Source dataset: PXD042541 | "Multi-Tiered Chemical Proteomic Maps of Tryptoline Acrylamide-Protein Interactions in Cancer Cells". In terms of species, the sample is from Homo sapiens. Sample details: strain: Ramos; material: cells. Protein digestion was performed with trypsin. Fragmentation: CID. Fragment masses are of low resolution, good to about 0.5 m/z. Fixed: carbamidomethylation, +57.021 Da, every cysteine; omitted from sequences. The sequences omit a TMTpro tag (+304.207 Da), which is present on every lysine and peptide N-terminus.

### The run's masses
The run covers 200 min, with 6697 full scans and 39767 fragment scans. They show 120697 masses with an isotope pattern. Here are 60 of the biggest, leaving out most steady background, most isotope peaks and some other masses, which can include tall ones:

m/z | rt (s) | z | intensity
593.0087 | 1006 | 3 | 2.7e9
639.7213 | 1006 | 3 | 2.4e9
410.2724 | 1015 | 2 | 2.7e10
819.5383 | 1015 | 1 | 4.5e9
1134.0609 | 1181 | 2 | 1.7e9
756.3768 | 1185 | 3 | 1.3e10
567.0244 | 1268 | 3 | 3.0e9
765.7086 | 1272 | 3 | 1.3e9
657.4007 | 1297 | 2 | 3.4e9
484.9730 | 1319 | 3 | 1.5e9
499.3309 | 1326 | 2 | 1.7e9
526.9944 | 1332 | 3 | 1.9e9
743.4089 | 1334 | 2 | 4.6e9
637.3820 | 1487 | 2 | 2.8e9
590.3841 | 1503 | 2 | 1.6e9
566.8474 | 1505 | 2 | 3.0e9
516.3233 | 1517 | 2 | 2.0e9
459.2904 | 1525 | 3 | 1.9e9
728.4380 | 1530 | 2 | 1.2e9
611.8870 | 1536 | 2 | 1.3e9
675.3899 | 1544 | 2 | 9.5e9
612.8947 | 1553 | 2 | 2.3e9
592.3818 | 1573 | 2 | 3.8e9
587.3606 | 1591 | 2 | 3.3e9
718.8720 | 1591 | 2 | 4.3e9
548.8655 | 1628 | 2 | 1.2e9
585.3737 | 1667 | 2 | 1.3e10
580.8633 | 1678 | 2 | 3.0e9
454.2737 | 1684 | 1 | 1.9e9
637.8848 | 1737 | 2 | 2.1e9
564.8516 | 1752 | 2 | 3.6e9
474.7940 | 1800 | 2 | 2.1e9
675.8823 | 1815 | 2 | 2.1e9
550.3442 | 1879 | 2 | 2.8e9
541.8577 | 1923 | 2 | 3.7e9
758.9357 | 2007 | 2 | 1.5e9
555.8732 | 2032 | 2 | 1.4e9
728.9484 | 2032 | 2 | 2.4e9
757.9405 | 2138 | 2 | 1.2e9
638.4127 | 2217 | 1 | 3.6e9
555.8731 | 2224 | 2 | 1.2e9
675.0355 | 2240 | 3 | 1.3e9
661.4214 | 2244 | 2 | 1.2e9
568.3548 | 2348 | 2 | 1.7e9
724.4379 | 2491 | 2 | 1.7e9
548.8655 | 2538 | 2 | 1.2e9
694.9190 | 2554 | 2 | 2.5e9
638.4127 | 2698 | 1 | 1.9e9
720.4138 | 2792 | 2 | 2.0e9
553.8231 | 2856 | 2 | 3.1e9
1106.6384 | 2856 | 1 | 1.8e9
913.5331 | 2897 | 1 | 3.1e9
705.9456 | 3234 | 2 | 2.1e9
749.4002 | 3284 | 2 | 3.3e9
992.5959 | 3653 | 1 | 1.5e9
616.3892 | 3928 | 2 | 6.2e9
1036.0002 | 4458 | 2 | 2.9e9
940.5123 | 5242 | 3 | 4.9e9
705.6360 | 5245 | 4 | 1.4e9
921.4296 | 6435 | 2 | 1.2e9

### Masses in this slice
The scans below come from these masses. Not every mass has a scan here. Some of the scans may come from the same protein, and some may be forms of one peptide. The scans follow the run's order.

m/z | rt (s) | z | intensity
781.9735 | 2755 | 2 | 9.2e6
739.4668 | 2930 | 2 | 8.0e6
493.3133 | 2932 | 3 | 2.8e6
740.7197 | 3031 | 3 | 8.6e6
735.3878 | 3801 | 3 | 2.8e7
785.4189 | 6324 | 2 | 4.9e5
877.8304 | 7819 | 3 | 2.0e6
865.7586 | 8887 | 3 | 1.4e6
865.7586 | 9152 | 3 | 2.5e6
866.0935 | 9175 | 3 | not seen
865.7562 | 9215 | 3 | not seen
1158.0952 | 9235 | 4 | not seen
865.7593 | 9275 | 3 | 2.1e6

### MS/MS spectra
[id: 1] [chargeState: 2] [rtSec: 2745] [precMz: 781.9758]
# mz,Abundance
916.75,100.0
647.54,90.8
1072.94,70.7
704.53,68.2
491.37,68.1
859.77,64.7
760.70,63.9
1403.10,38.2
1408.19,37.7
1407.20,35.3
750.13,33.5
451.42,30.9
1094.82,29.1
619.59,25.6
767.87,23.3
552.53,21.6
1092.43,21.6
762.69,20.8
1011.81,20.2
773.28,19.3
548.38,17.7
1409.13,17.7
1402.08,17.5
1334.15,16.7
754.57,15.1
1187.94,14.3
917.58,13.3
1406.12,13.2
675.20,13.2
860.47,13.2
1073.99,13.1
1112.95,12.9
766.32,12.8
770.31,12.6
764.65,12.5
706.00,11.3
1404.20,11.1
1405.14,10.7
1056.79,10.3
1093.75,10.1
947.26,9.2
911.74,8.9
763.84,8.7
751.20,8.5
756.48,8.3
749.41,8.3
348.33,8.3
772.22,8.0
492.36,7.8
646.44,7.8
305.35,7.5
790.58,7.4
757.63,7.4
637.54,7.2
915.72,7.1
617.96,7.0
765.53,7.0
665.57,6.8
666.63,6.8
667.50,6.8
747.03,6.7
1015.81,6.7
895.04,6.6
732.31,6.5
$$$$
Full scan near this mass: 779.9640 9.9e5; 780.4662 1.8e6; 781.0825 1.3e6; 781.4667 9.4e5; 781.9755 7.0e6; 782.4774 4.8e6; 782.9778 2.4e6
Marked peaks: a1 = 348.33, y1 = 451.42, b2 = 491.37, b2 13C = 492.36, b3 = 548.38, y2 = 552.53, a4 = 619.59, b4 = 647.54, y3 = 665.57, b5 = 704.53, y4 = 762.69, y4 13C = 763.84, precursor-H2O 2+ = 773.28, y5 = 859.77, y6 = 916.75, y6 13C = 917.58, b8 = 1011.81, y7 = 1015.81, y8 = 1072.94, y8 13C = 1073.99, b9-H2O = 1094.82, b9 = 1112.95, y9 = 1187.94
ID: ADGVGPPLTK 0.99

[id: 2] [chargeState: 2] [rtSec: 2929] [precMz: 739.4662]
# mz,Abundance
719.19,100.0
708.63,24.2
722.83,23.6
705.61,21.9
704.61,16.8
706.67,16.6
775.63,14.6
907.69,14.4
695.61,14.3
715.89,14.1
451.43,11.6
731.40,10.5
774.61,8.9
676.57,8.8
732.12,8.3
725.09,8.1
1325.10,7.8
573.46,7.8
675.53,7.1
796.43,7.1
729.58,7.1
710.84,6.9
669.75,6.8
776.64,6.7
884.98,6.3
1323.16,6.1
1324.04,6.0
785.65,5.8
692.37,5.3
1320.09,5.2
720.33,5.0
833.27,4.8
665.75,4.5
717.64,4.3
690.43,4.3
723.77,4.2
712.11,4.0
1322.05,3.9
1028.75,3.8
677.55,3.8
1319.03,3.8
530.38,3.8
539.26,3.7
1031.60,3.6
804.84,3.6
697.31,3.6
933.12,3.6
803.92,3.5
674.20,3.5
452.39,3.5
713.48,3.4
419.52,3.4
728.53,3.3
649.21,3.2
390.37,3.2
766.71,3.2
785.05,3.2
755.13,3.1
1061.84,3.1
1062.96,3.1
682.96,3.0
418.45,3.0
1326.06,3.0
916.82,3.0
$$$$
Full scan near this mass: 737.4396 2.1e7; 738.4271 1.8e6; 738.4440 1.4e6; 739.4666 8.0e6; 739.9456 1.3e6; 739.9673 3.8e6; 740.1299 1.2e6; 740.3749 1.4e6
Marked peaks: a1 = 390.37, b1 = 418.45, y1 = 451.43, y1 13C = 452.39, b3 = 675.53, y4 = 704.61, precursor-NH3 2+ = 731.40, b4 = 774.61
ID: IQEVPGVK 0.85

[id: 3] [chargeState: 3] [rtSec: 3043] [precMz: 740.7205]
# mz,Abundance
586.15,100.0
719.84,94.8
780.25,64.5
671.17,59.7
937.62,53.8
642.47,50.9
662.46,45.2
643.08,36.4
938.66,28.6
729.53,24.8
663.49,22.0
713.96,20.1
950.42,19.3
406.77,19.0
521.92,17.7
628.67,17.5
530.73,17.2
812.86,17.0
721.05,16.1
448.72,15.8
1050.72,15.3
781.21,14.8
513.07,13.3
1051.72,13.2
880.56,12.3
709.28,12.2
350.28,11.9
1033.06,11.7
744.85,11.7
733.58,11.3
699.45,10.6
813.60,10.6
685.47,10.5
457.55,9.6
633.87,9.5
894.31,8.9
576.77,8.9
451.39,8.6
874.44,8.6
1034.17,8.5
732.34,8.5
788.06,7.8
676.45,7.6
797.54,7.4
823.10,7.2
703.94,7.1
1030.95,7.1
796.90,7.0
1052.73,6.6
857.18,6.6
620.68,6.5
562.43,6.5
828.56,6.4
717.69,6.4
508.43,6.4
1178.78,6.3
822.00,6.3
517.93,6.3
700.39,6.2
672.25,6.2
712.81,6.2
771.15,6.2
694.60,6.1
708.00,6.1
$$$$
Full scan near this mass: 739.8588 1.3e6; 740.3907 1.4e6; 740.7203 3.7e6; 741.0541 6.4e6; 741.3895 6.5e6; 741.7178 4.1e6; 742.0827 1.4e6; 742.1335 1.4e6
Marked peaks: b4 2+ = 350.28, y3 = 451.39, b6 2+ = 457.55, y4 = 508.43, b7 2+ = 521.92, b3 = 562.43, b8 2+ = 586.15, b9 2+ = 642.47, y6 = 662.46, y6 13C = 663.49, b10 2+ = 671.17, b4 = 699.45, b4 13C = 700.39, y7 = 733.58, b11 2+ = 744.85, b12-H2O 2+ = 771.15, b12 2+ = 780.25, b13 2+ = 828.56, y8 = 880.56, y9 = 937.62, y9 13C = 938.66, b16 2+ = 950.42, y10 = 1050.72, y11 = 1178.78
ID: VSAHITEQLGM[Oxidation]APGGEFR 0.99

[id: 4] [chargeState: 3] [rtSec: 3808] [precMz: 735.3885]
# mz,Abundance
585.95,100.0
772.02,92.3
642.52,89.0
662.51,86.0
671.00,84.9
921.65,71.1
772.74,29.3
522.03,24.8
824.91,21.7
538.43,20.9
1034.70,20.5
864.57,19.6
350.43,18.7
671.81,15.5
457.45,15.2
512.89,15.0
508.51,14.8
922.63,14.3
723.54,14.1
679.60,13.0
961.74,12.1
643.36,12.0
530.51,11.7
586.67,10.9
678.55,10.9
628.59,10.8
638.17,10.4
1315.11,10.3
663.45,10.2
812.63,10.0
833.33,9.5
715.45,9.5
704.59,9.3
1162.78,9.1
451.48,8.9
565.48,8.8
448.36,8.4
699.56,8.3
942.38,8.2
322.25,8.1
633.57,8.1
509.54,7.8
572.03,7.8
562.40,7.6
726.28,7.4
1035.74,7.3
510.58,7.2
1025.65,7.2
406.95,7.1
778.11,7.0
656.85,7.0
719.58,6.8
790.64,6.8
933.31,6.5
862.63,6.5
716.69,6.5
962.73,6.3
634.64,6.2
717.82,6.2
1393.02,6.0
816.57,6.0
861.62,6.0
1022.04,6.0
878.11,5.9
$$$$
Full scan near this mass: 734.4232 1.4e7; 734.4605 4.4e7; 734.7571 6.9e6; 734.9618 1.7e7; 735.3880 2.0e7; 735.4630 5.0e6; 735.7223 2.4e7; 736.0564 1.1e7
Compared with scan 3, the neutral mass is about 16.00 Da lighter. Shared peaks include that scan's b6 2+, b7 2+, b8 2+, b9 2+, b10 2+, y3, y4 and y6. Shifted by that mass, divided by the ion's charge: scan 3's b12 2+ to 772.02, b16 2+ to 942.38, y8 to 864.57, y9 to 921.65, y10 to 1034.70.
Marked peaks: y2 = 322.25, b4 2+ = 350.43, b5 2+ = 406.95, y3 = 451.48, b6 2+ = 457.45, y4 = 508.51, b7 2+ = 522.03, b3 = 562.40, y5 = 565.48, b8 2+ = 585.95, b9-H2O 2+ = 633.57, b9 2+ = 642.52, y6 = 662.51, y6 13C = 663.45, b10 2+ = 671.00, b4 = 699.56, y7-H2O = 715.45, b12 2+ = 772.02, b5 = 812.63, y8 = 864.57, y9 = 921.65, y9 13C = 922.63, b16-H2O 2+ = 933.31, b16 2+ = 942.38, y10 = 1034.70, y10 13C = 1035.74, y11 = 1162.78, y13 = 1393.02
ID: VSAHITEQLGMAPGGEFR 0.99

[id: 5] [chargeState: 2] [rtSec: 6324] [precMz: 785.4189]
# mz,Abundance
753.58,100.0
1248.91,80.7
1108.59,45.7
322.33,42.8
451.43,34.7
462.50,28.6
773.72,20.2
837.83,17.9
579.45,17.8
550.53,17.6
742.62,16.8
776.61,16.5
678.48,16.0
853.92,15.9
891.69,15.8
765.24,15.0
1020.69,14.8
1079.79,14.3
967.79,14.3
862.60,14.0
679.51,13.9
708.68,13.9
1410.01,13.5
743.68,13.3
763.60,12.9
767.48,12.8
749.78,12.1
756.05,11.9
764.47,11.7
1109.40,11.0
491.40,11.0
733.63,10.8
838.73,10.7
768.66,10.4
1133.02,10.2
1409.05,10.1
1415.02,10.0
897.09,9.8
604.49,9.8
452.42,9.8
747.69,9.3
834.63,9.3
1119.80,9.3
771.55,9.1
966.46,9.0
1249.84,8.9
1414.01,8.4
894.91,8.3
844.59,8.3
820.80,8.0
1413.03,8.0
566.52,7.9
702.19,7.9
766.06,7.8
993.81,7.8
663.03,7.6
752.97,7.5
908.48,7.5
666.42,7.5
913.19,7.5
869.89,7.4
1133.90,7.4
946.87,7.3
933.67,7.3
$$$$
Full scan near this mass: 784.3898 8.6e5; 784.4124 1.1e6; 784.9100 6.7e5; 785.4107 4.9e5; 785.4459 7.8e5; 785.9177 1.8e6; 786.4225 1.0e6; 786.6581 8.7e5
Marked peaks: y2 = 322.33, b1 = 491.40, y4 = 550.53, b2 = 604.49, y6 = 708.68, b3 = 733.63, precursor-H2O 2+ = 776.61, a4 = 834.63, y7 = 837.83, y7 13C = 838.73, b4-H2O = 844.59, b4 = 862.60, b5 = 933.67, y8 = 966.46, b6 = 1020.69, y9 = 1079.79, b8 = 1248.91, b8 13C = 1249.84
ID: WLEEASIDFR 0.99

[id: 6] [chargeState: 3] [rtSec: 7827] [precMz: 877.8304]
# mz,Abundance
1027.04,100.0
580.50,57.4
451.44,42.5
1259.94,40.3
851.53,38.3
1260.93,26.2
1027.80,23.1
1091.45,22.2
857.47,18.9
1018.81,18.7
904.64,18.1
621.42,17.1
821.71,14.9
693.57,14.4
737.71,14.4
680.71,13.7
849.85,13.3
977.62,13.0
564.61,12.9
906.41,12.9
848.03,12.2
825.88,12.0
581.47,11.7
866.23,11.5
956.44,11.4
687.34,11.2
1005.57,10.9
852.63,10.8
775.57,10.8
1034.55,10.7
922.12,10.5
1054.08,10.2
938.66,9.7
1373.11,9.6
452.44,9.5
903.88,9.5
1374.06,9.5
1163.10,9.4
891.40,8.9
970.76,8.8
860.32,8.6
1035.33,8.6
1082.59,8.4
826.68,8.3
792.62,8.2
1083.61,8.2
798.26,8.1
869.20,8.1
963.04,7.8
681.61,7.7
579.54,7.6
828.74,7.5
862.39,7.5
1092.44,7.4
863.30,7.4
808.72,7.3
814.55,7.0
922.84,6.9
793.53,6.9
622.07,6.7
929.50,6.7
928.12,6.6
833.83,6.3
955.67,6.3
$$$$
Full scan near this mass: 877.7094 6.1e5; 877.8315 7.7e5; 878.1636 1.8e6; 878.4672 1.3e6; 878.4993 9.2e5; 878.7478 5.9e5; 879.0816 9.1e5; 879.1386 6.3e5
Marked peaks: y1 = 451.44, y1 13C = 452.44, y2 = 580.50, y2 13C = 581.47, b9-H2O 2+ = 621.42, y9 2+ = 687.34, y3 = 693.57, y4 = 821.71, y12-H2O 2+ = 833.83, b13 2+ = 849.85, b5 = 851.53, b5 13C = 852.63, y13 2+ = 891.40, b14 2+ = 906.41, b16 2+ = 1027.04, b9 = 1259.94, b9 13C = 1260.93
ID: ESSDQPPTIPVEILQLEK 0.90

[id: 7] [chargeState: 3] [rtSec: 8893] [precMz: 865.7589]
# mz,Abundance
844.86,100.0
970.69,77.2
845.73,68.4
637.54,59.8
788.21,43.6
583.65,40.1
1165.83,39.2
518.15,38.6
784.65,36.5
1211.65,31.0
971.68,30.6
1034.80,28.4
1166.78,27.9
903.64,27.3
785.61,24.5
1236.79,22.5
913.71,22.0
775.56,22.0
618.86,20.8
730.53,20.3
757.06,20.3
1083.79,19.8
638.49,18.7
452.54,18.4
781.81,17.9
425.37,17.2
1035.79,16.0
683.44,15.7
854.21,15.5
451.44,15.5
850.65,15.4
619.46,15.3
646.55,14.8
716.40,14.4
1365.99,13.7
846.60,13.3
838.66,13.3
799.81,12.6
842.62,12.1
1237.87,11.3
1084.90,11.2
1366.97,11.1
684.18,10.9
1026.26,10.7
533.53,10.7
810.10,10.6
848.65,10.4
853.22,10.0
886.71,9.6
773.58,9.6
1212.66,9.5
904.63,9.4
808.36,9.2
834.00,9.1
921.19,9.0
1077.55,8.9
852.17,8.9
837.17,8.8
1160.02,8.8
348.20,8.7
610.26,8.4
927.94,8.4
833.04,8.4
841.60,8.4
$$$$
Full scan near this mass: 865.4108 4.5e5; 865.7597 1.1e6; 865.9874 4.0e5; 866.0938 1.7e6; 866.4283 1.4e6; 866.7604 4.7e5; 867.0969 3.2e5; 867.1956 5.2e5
Marked peaks: y3 = 425.37, b6 2+ = 518.15, b2 = 533.53, b7 2+ = 583.65, y5 = 637.54, y5 13C = 638.49, b3 = 646.55, b9 2+ = 683.44, b10 2+ = 757.06, b4 = 775.56, y13 2+ = 781.81, y6 = 784.65, b5-NH3 = 886.71, b5 = 903.64, b5 13C = 904.63, y7 = 913.71, y8 = 970.69, y8 13C = 971.68, b6 = 1034.80, b6 13C = 1035.79, y9 = 1083.79, y9 13C = 1084.90, b7 = 1165.83, b7 13C = 1166.78, b8 = 1236.79, b8 13C = 1237.87, b9 = 1365.99, b9 13C = 1366.97
ID: DLLEQMMAEM[Oxidation]IGEFPDLHR 0.99

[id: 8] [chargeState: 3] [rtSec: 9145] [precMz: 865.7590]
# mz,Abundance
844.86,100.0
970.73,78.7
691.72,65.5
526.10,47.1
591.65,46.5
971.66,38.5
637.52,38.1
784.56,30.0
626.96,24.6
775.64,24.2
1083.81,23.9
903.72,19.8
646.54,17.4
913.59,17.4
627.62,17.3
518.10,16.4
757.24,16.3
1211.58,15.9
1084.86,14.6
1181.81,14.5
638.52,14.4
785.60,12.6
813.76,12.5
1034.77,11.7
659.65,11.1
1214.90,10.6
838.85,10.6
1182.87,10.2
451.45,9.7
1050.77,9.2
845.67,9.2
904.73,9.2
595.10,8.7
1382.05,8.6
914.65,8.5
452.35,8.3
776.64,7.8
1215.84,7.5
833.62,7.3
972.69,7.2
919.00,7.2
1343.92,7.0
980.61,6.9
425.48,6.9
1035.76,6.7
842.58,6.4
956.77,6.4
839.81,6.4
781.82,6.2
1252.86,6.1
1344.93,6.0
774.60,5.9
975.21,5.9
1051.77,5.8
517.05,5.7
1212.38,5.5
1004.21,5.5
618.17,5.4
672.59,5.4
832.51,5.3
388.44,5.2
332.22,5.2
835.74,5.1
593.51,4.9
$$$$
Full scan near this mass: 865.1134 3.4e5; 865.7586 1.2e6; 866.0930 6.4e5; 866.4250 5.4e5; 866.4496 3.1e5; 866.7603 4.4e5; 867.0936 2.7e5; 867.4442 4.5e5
The same precursor as scan 7, but 4 min later. A modification may sit on another residue here, which would move the fragments between the two sites. Shared peaks include that scan's b10 2+, y3, y5, y6, y7, y8, y9 and y13 2+.
Marked peaks: y3 = 425.48, b6 2+ = 518.10, b7 2+ = 591.65, b8 2+ = 626.96, y5 = 637.52, y5 13C = 638.52, b3 = 646.54, y11 2+ = 672.59, b9 2+ = 691.72, b10 2+ = 757.24, b4 = 775.64, b4 13C = 776.64, y13 2+ = 781.82, y6 = 784.56, y6 13C = 785.60, b11 2+ = 813.76, b5 = 903.72, b5 13C = 904.73, y7 = 913.59, y7 13C = 914.65, y8 = 970.73, y8 13C = 971.66, b6 = 1034.77, b6 13C = 1035.76, y9 = 1083.81, y9 13C = 1084.86, b7 = 1181.81, b7 13C = 1182.87, y10 = 1214.90, y10 13C = 1215.84, b8 = 1252.86, y11 = 1343.92, y11 13C = 1344.93
ID: DLLEQMM[Oxidation]AEMIGEFPDLHR 0.55 or DLLEQM[Oxidation]MAEMIGEFPDLHR 0.40
The fragments leave the site open.

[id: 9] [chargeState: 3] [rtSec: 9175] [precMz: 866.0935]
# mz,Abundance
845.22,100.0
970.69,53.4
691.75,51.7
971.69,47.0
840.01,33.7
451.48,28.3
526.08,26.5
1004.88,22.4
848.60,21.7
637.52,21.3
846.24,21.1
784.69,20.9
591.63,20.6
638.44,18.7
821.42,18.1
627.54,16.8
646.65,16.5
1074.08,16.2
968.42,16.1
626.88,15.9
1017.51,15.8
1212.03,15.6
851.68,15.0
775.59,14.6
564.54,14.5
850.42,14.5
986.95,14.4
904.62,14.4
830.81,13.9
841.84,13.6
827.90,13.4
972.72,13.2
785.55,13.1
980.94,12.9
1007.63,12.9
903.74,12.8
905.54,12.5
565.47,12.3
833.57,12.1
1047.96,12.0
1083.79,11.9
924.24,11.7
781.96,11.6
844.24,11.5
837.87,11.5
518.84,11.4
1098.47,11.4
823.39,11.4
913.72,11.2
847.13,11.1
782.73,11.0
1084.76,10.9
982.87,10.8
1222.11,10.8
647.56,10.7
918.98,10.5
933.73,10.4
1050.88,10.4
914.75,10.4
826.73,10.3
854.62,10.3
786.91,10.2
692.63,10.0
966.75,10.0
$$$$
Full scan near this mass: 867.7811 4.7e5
Marked peaks: y5 = 637.52, b3 = 646.65, b9 2+ = 691.75, b4 = 775.59, y6 = 784.69, y6 13C = 785.55, b5 = 903.74, y7 = 913.72, y8 = 970.69, y9 = 1083.79
ID: DLLEQM[Oxidation]MAEMIGEFPDLHR with an M+1 precursor 0.55 or DLLEQMM[Oxidation]AEMIGEFPDLHR with an M+1 precursor 0.20
The fragments leave the site open.

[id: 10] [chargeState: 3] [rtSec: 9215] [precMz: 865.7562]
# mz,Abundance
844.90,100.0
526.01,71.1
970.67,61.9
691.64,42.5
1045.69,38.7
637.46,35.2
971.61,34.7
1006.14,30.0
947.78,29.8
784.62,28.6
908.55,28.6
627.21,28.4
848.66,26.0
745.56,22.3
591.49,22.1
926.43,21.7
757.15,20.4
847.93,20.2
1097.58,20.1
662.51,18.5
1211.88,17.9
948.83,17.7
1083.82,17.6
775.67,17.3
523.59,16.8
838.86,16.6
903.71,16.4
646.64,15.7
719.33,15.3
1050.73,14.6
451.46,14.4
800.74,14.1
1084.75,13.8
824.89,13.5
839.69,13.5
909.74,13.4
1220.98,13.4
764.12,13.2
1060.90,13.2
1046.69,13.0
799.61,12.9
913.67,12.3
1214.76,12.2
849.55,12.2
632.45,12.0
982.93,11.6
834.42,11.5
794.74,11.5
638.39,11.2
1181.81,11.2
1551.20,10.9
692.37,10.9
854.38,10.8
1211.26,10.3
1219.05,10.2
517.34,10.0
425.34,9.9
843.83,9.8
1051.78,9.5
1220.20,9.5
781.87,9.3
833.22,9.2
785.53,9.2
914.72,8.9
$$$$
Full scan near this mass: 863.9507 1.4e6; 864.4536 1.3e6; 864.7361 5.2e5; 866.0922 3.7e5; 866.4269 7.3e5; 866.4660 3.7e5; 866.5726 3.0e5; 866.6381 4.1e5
Same precursor as scan 7, but 5 min later. A modification may sit on another residue here, which would move the fragments between the two sites. Shared peaks include scan 7's b5, b10 2+, y3, y5, y6, y7, y8 and y9.
Marked peaks: y3 = 425.34, b6 2+ = 526.01, y5 = 637.46, y5 13C = 638.39, b3 = 646.64, b9 2+ = 691.64, b10 2+ = 757.15, b4 = 775.67, y6 = 784.62, y6 13C = 785.53, b12-H2O 2+ = 833.22, b5 = 903.71, y7 = 913.67, y7 13C = 914.72, y8 = 970.67, y8 13C = 971.61, b6 = 1050.73, b6 13C = 1051.78, y9 = 1083.82, y9 13C = 1084.75, b7 = 1181.81, b18 2+ = 1211.26, y10 = 1214.76
ID: DLLEQM[Oxidation]MAEMIGEFPDLHR 0.85 or DLLEQMM[Oxidation]AEMIGEFPDLHR 0.15
The fragments leave the site open.

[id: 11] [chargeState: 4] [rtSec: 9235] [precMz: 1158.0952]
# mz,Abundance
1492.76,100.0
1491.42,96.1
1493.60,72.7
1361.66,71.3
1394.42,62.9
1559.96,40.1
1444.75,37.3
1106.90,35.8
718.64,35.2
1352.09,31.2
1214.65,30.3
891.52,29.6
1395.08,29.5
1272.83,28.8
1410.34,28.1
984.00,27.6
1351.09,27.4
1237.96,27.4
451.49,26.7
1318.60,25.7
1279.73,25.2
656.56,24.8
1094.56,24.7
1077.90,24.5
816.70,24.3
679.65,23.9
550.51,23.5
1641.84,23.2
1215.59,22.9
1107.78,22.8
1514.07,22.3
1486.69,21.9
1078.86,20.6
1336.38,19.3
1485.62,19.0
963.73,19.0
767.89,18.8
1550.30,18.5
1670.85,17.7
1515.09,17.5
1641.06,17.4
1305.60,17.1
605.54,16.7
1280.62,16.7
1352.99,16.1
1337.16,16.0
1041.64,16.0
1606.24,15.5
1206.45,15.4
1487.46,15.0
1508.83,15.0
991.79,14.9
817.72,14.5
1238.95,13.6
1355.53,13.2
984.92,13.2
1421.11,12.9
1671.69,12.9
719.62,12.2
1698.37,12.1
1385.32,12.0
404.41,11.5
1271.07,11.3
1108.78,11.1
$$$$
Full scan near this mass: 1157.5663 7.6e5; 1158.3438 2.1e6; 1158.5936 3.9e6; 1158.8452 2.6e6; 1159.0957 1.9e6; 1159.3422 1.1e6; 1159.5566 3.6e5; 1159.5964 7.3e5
Marked peaks: b1 = 404.41, y1 = 451.49, y2 = 550.51, b3 = 605.54, y3 = 679.65, b4 = 718.64, b4 13C = 719.62, y10 2+ = 767.89, y4 = 816.70, y4 13C = 817.72, y5 = 963.73, y11 2+ = 984.00, b7 = 991.79, y6 = 1077.90, y6 13C = 1078.86, b8 = 1106.90, b8 13C = 1107.78, b9 = 1237.96, b9 13C = 1238.95, b10 = 1351.09, y9 = 1421.11, b11 = 1514.07, b11 13C = 1515.09
ID: VSNISADDMLYTETDLEESMDKIETINFHEVK 0.99

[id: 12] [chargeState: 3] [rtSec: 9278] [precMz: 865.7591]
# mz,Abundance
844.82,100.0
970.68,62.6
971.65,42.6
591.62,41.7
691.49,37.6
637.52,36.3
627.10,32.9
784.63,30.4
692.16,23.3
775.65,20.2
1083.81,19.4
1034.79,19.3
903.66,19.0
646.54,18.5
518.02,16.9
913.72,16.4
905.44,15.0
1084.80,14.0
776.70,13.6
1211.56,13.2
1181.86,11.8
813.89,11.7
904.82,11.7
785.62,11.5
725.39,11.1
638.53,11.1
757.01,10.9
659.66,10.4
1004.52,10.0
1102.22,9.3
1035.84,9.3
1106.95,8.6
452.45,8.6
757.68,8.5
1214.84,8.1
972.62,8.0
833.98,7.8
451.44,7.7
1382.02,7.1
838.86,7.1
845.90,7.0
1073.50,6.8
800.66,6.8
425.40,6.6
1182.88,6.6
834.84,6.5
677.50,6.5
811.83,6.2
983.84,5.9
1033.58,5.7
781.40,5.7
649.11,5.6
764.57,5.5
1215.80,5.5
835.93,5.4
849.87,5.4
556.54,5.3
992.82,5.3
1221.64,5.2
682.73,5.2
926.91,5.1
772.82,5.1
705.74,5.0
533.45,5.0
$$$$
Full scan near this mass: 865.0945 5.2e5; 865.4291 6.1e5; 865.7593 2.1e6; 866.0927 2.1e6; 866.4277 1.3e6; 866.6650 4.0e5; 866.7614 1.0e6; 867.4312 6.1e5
Same precursor as scan 7, but 6 min later. A modification may sit on another residue here, which would move the fragments between the two sites. Shared peaks include scan 7's b6 2+, b10 2+, y3, y5, y6, y7, y8 and y9.
Marked peaks: y3 = 425.40, b5 2+ = 452.45, b6 2+ = 518.02, b7 2+ = 591.62, b8 2+ = 627.10, y5 = 637.52, y5 13C = 638.53, b3 = 646.54, b9 2+ = 691.49, b10 2+ = 757.01, b4-H2O = 757.68, b4 = 775.65, y6 = 784.63, y6 13C = 785.62, b11 2+ = 813.89, b5 = 903.66, b5 13C = 904.82, y7 = 913.72, y8 = 970.68, y8 13C = 971.65, b6 = 1034.79, b6 13C = 1035.84, y9 = 1083.81, y9 13C = 1084.80, b7 = 1181.86, b7 13C = 1182.88, b18 2+ = 1211.56, y10 = 1214.84, y10 13C = 1215.80
ID: DLLEQMM[Oxidation]AEMIGEFPDLHR 0.95

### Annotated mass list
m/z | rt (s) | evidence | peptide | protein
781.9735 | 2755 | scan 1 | ADGVGPPLTK | GSTCD
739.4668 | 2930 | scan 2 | IQEVPGVK | GSTCD
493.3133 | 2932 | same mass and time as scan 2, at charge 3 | IQEVPGVK | GSTCD
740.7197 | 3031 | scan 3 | VSAHITEQLGM[Oxidation]APGGEFR | TRABD
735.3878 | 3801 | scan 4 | VSAHITEQLGMAPGGEFR | TRABD
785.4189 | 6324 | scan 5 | WLEEASIDFR | TYW1 (or a close relative)
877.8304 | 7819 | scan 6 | ESSDQPPTIPVEILQLEK | GSTCD
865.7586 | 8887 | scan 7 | DLLEQMMAEM[Oxidation]IGEFPDLHR | TRABD
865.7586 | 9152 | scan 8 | DLLEQMM[Oxidation]AEMIGEFPDLHR (site uncertain) | TRABD
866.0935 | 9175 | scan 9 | DLLEQM[Oxidation]MAEMIGEFPDLHR with an M+1 precursor (uncertain) | TRABD, if the peptide is right
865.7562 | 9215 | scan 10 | DLLEQM[Oxidation]MAEMIGEFPDLHR (site uncertain) | TRABD
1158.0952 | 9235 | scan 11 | VSNISADDMLYTETDLEESMDKIETINFHEVK | CPSF3
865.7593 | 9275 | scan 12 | DLLEQMM[Oxidation]AEMIGEFPDLHR | TRABD

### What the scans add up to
- Scans 1, 2 and 6: 3 peptides of Glutathione S-transferase C-terminal domain-containing protein (GSTCD, Q8NEC7). These scans cover residues 164-181, 205-214 and 322-329 of its 633 residues.
- Scans 3, 4, 7, 8, 10 and 12: 2 peptides of TraB domain-containing protein (TRABD, Q9H4I3). These scans cover residues 155-172 and 235-253 of its 376 residues. Scan 9 may belong here too.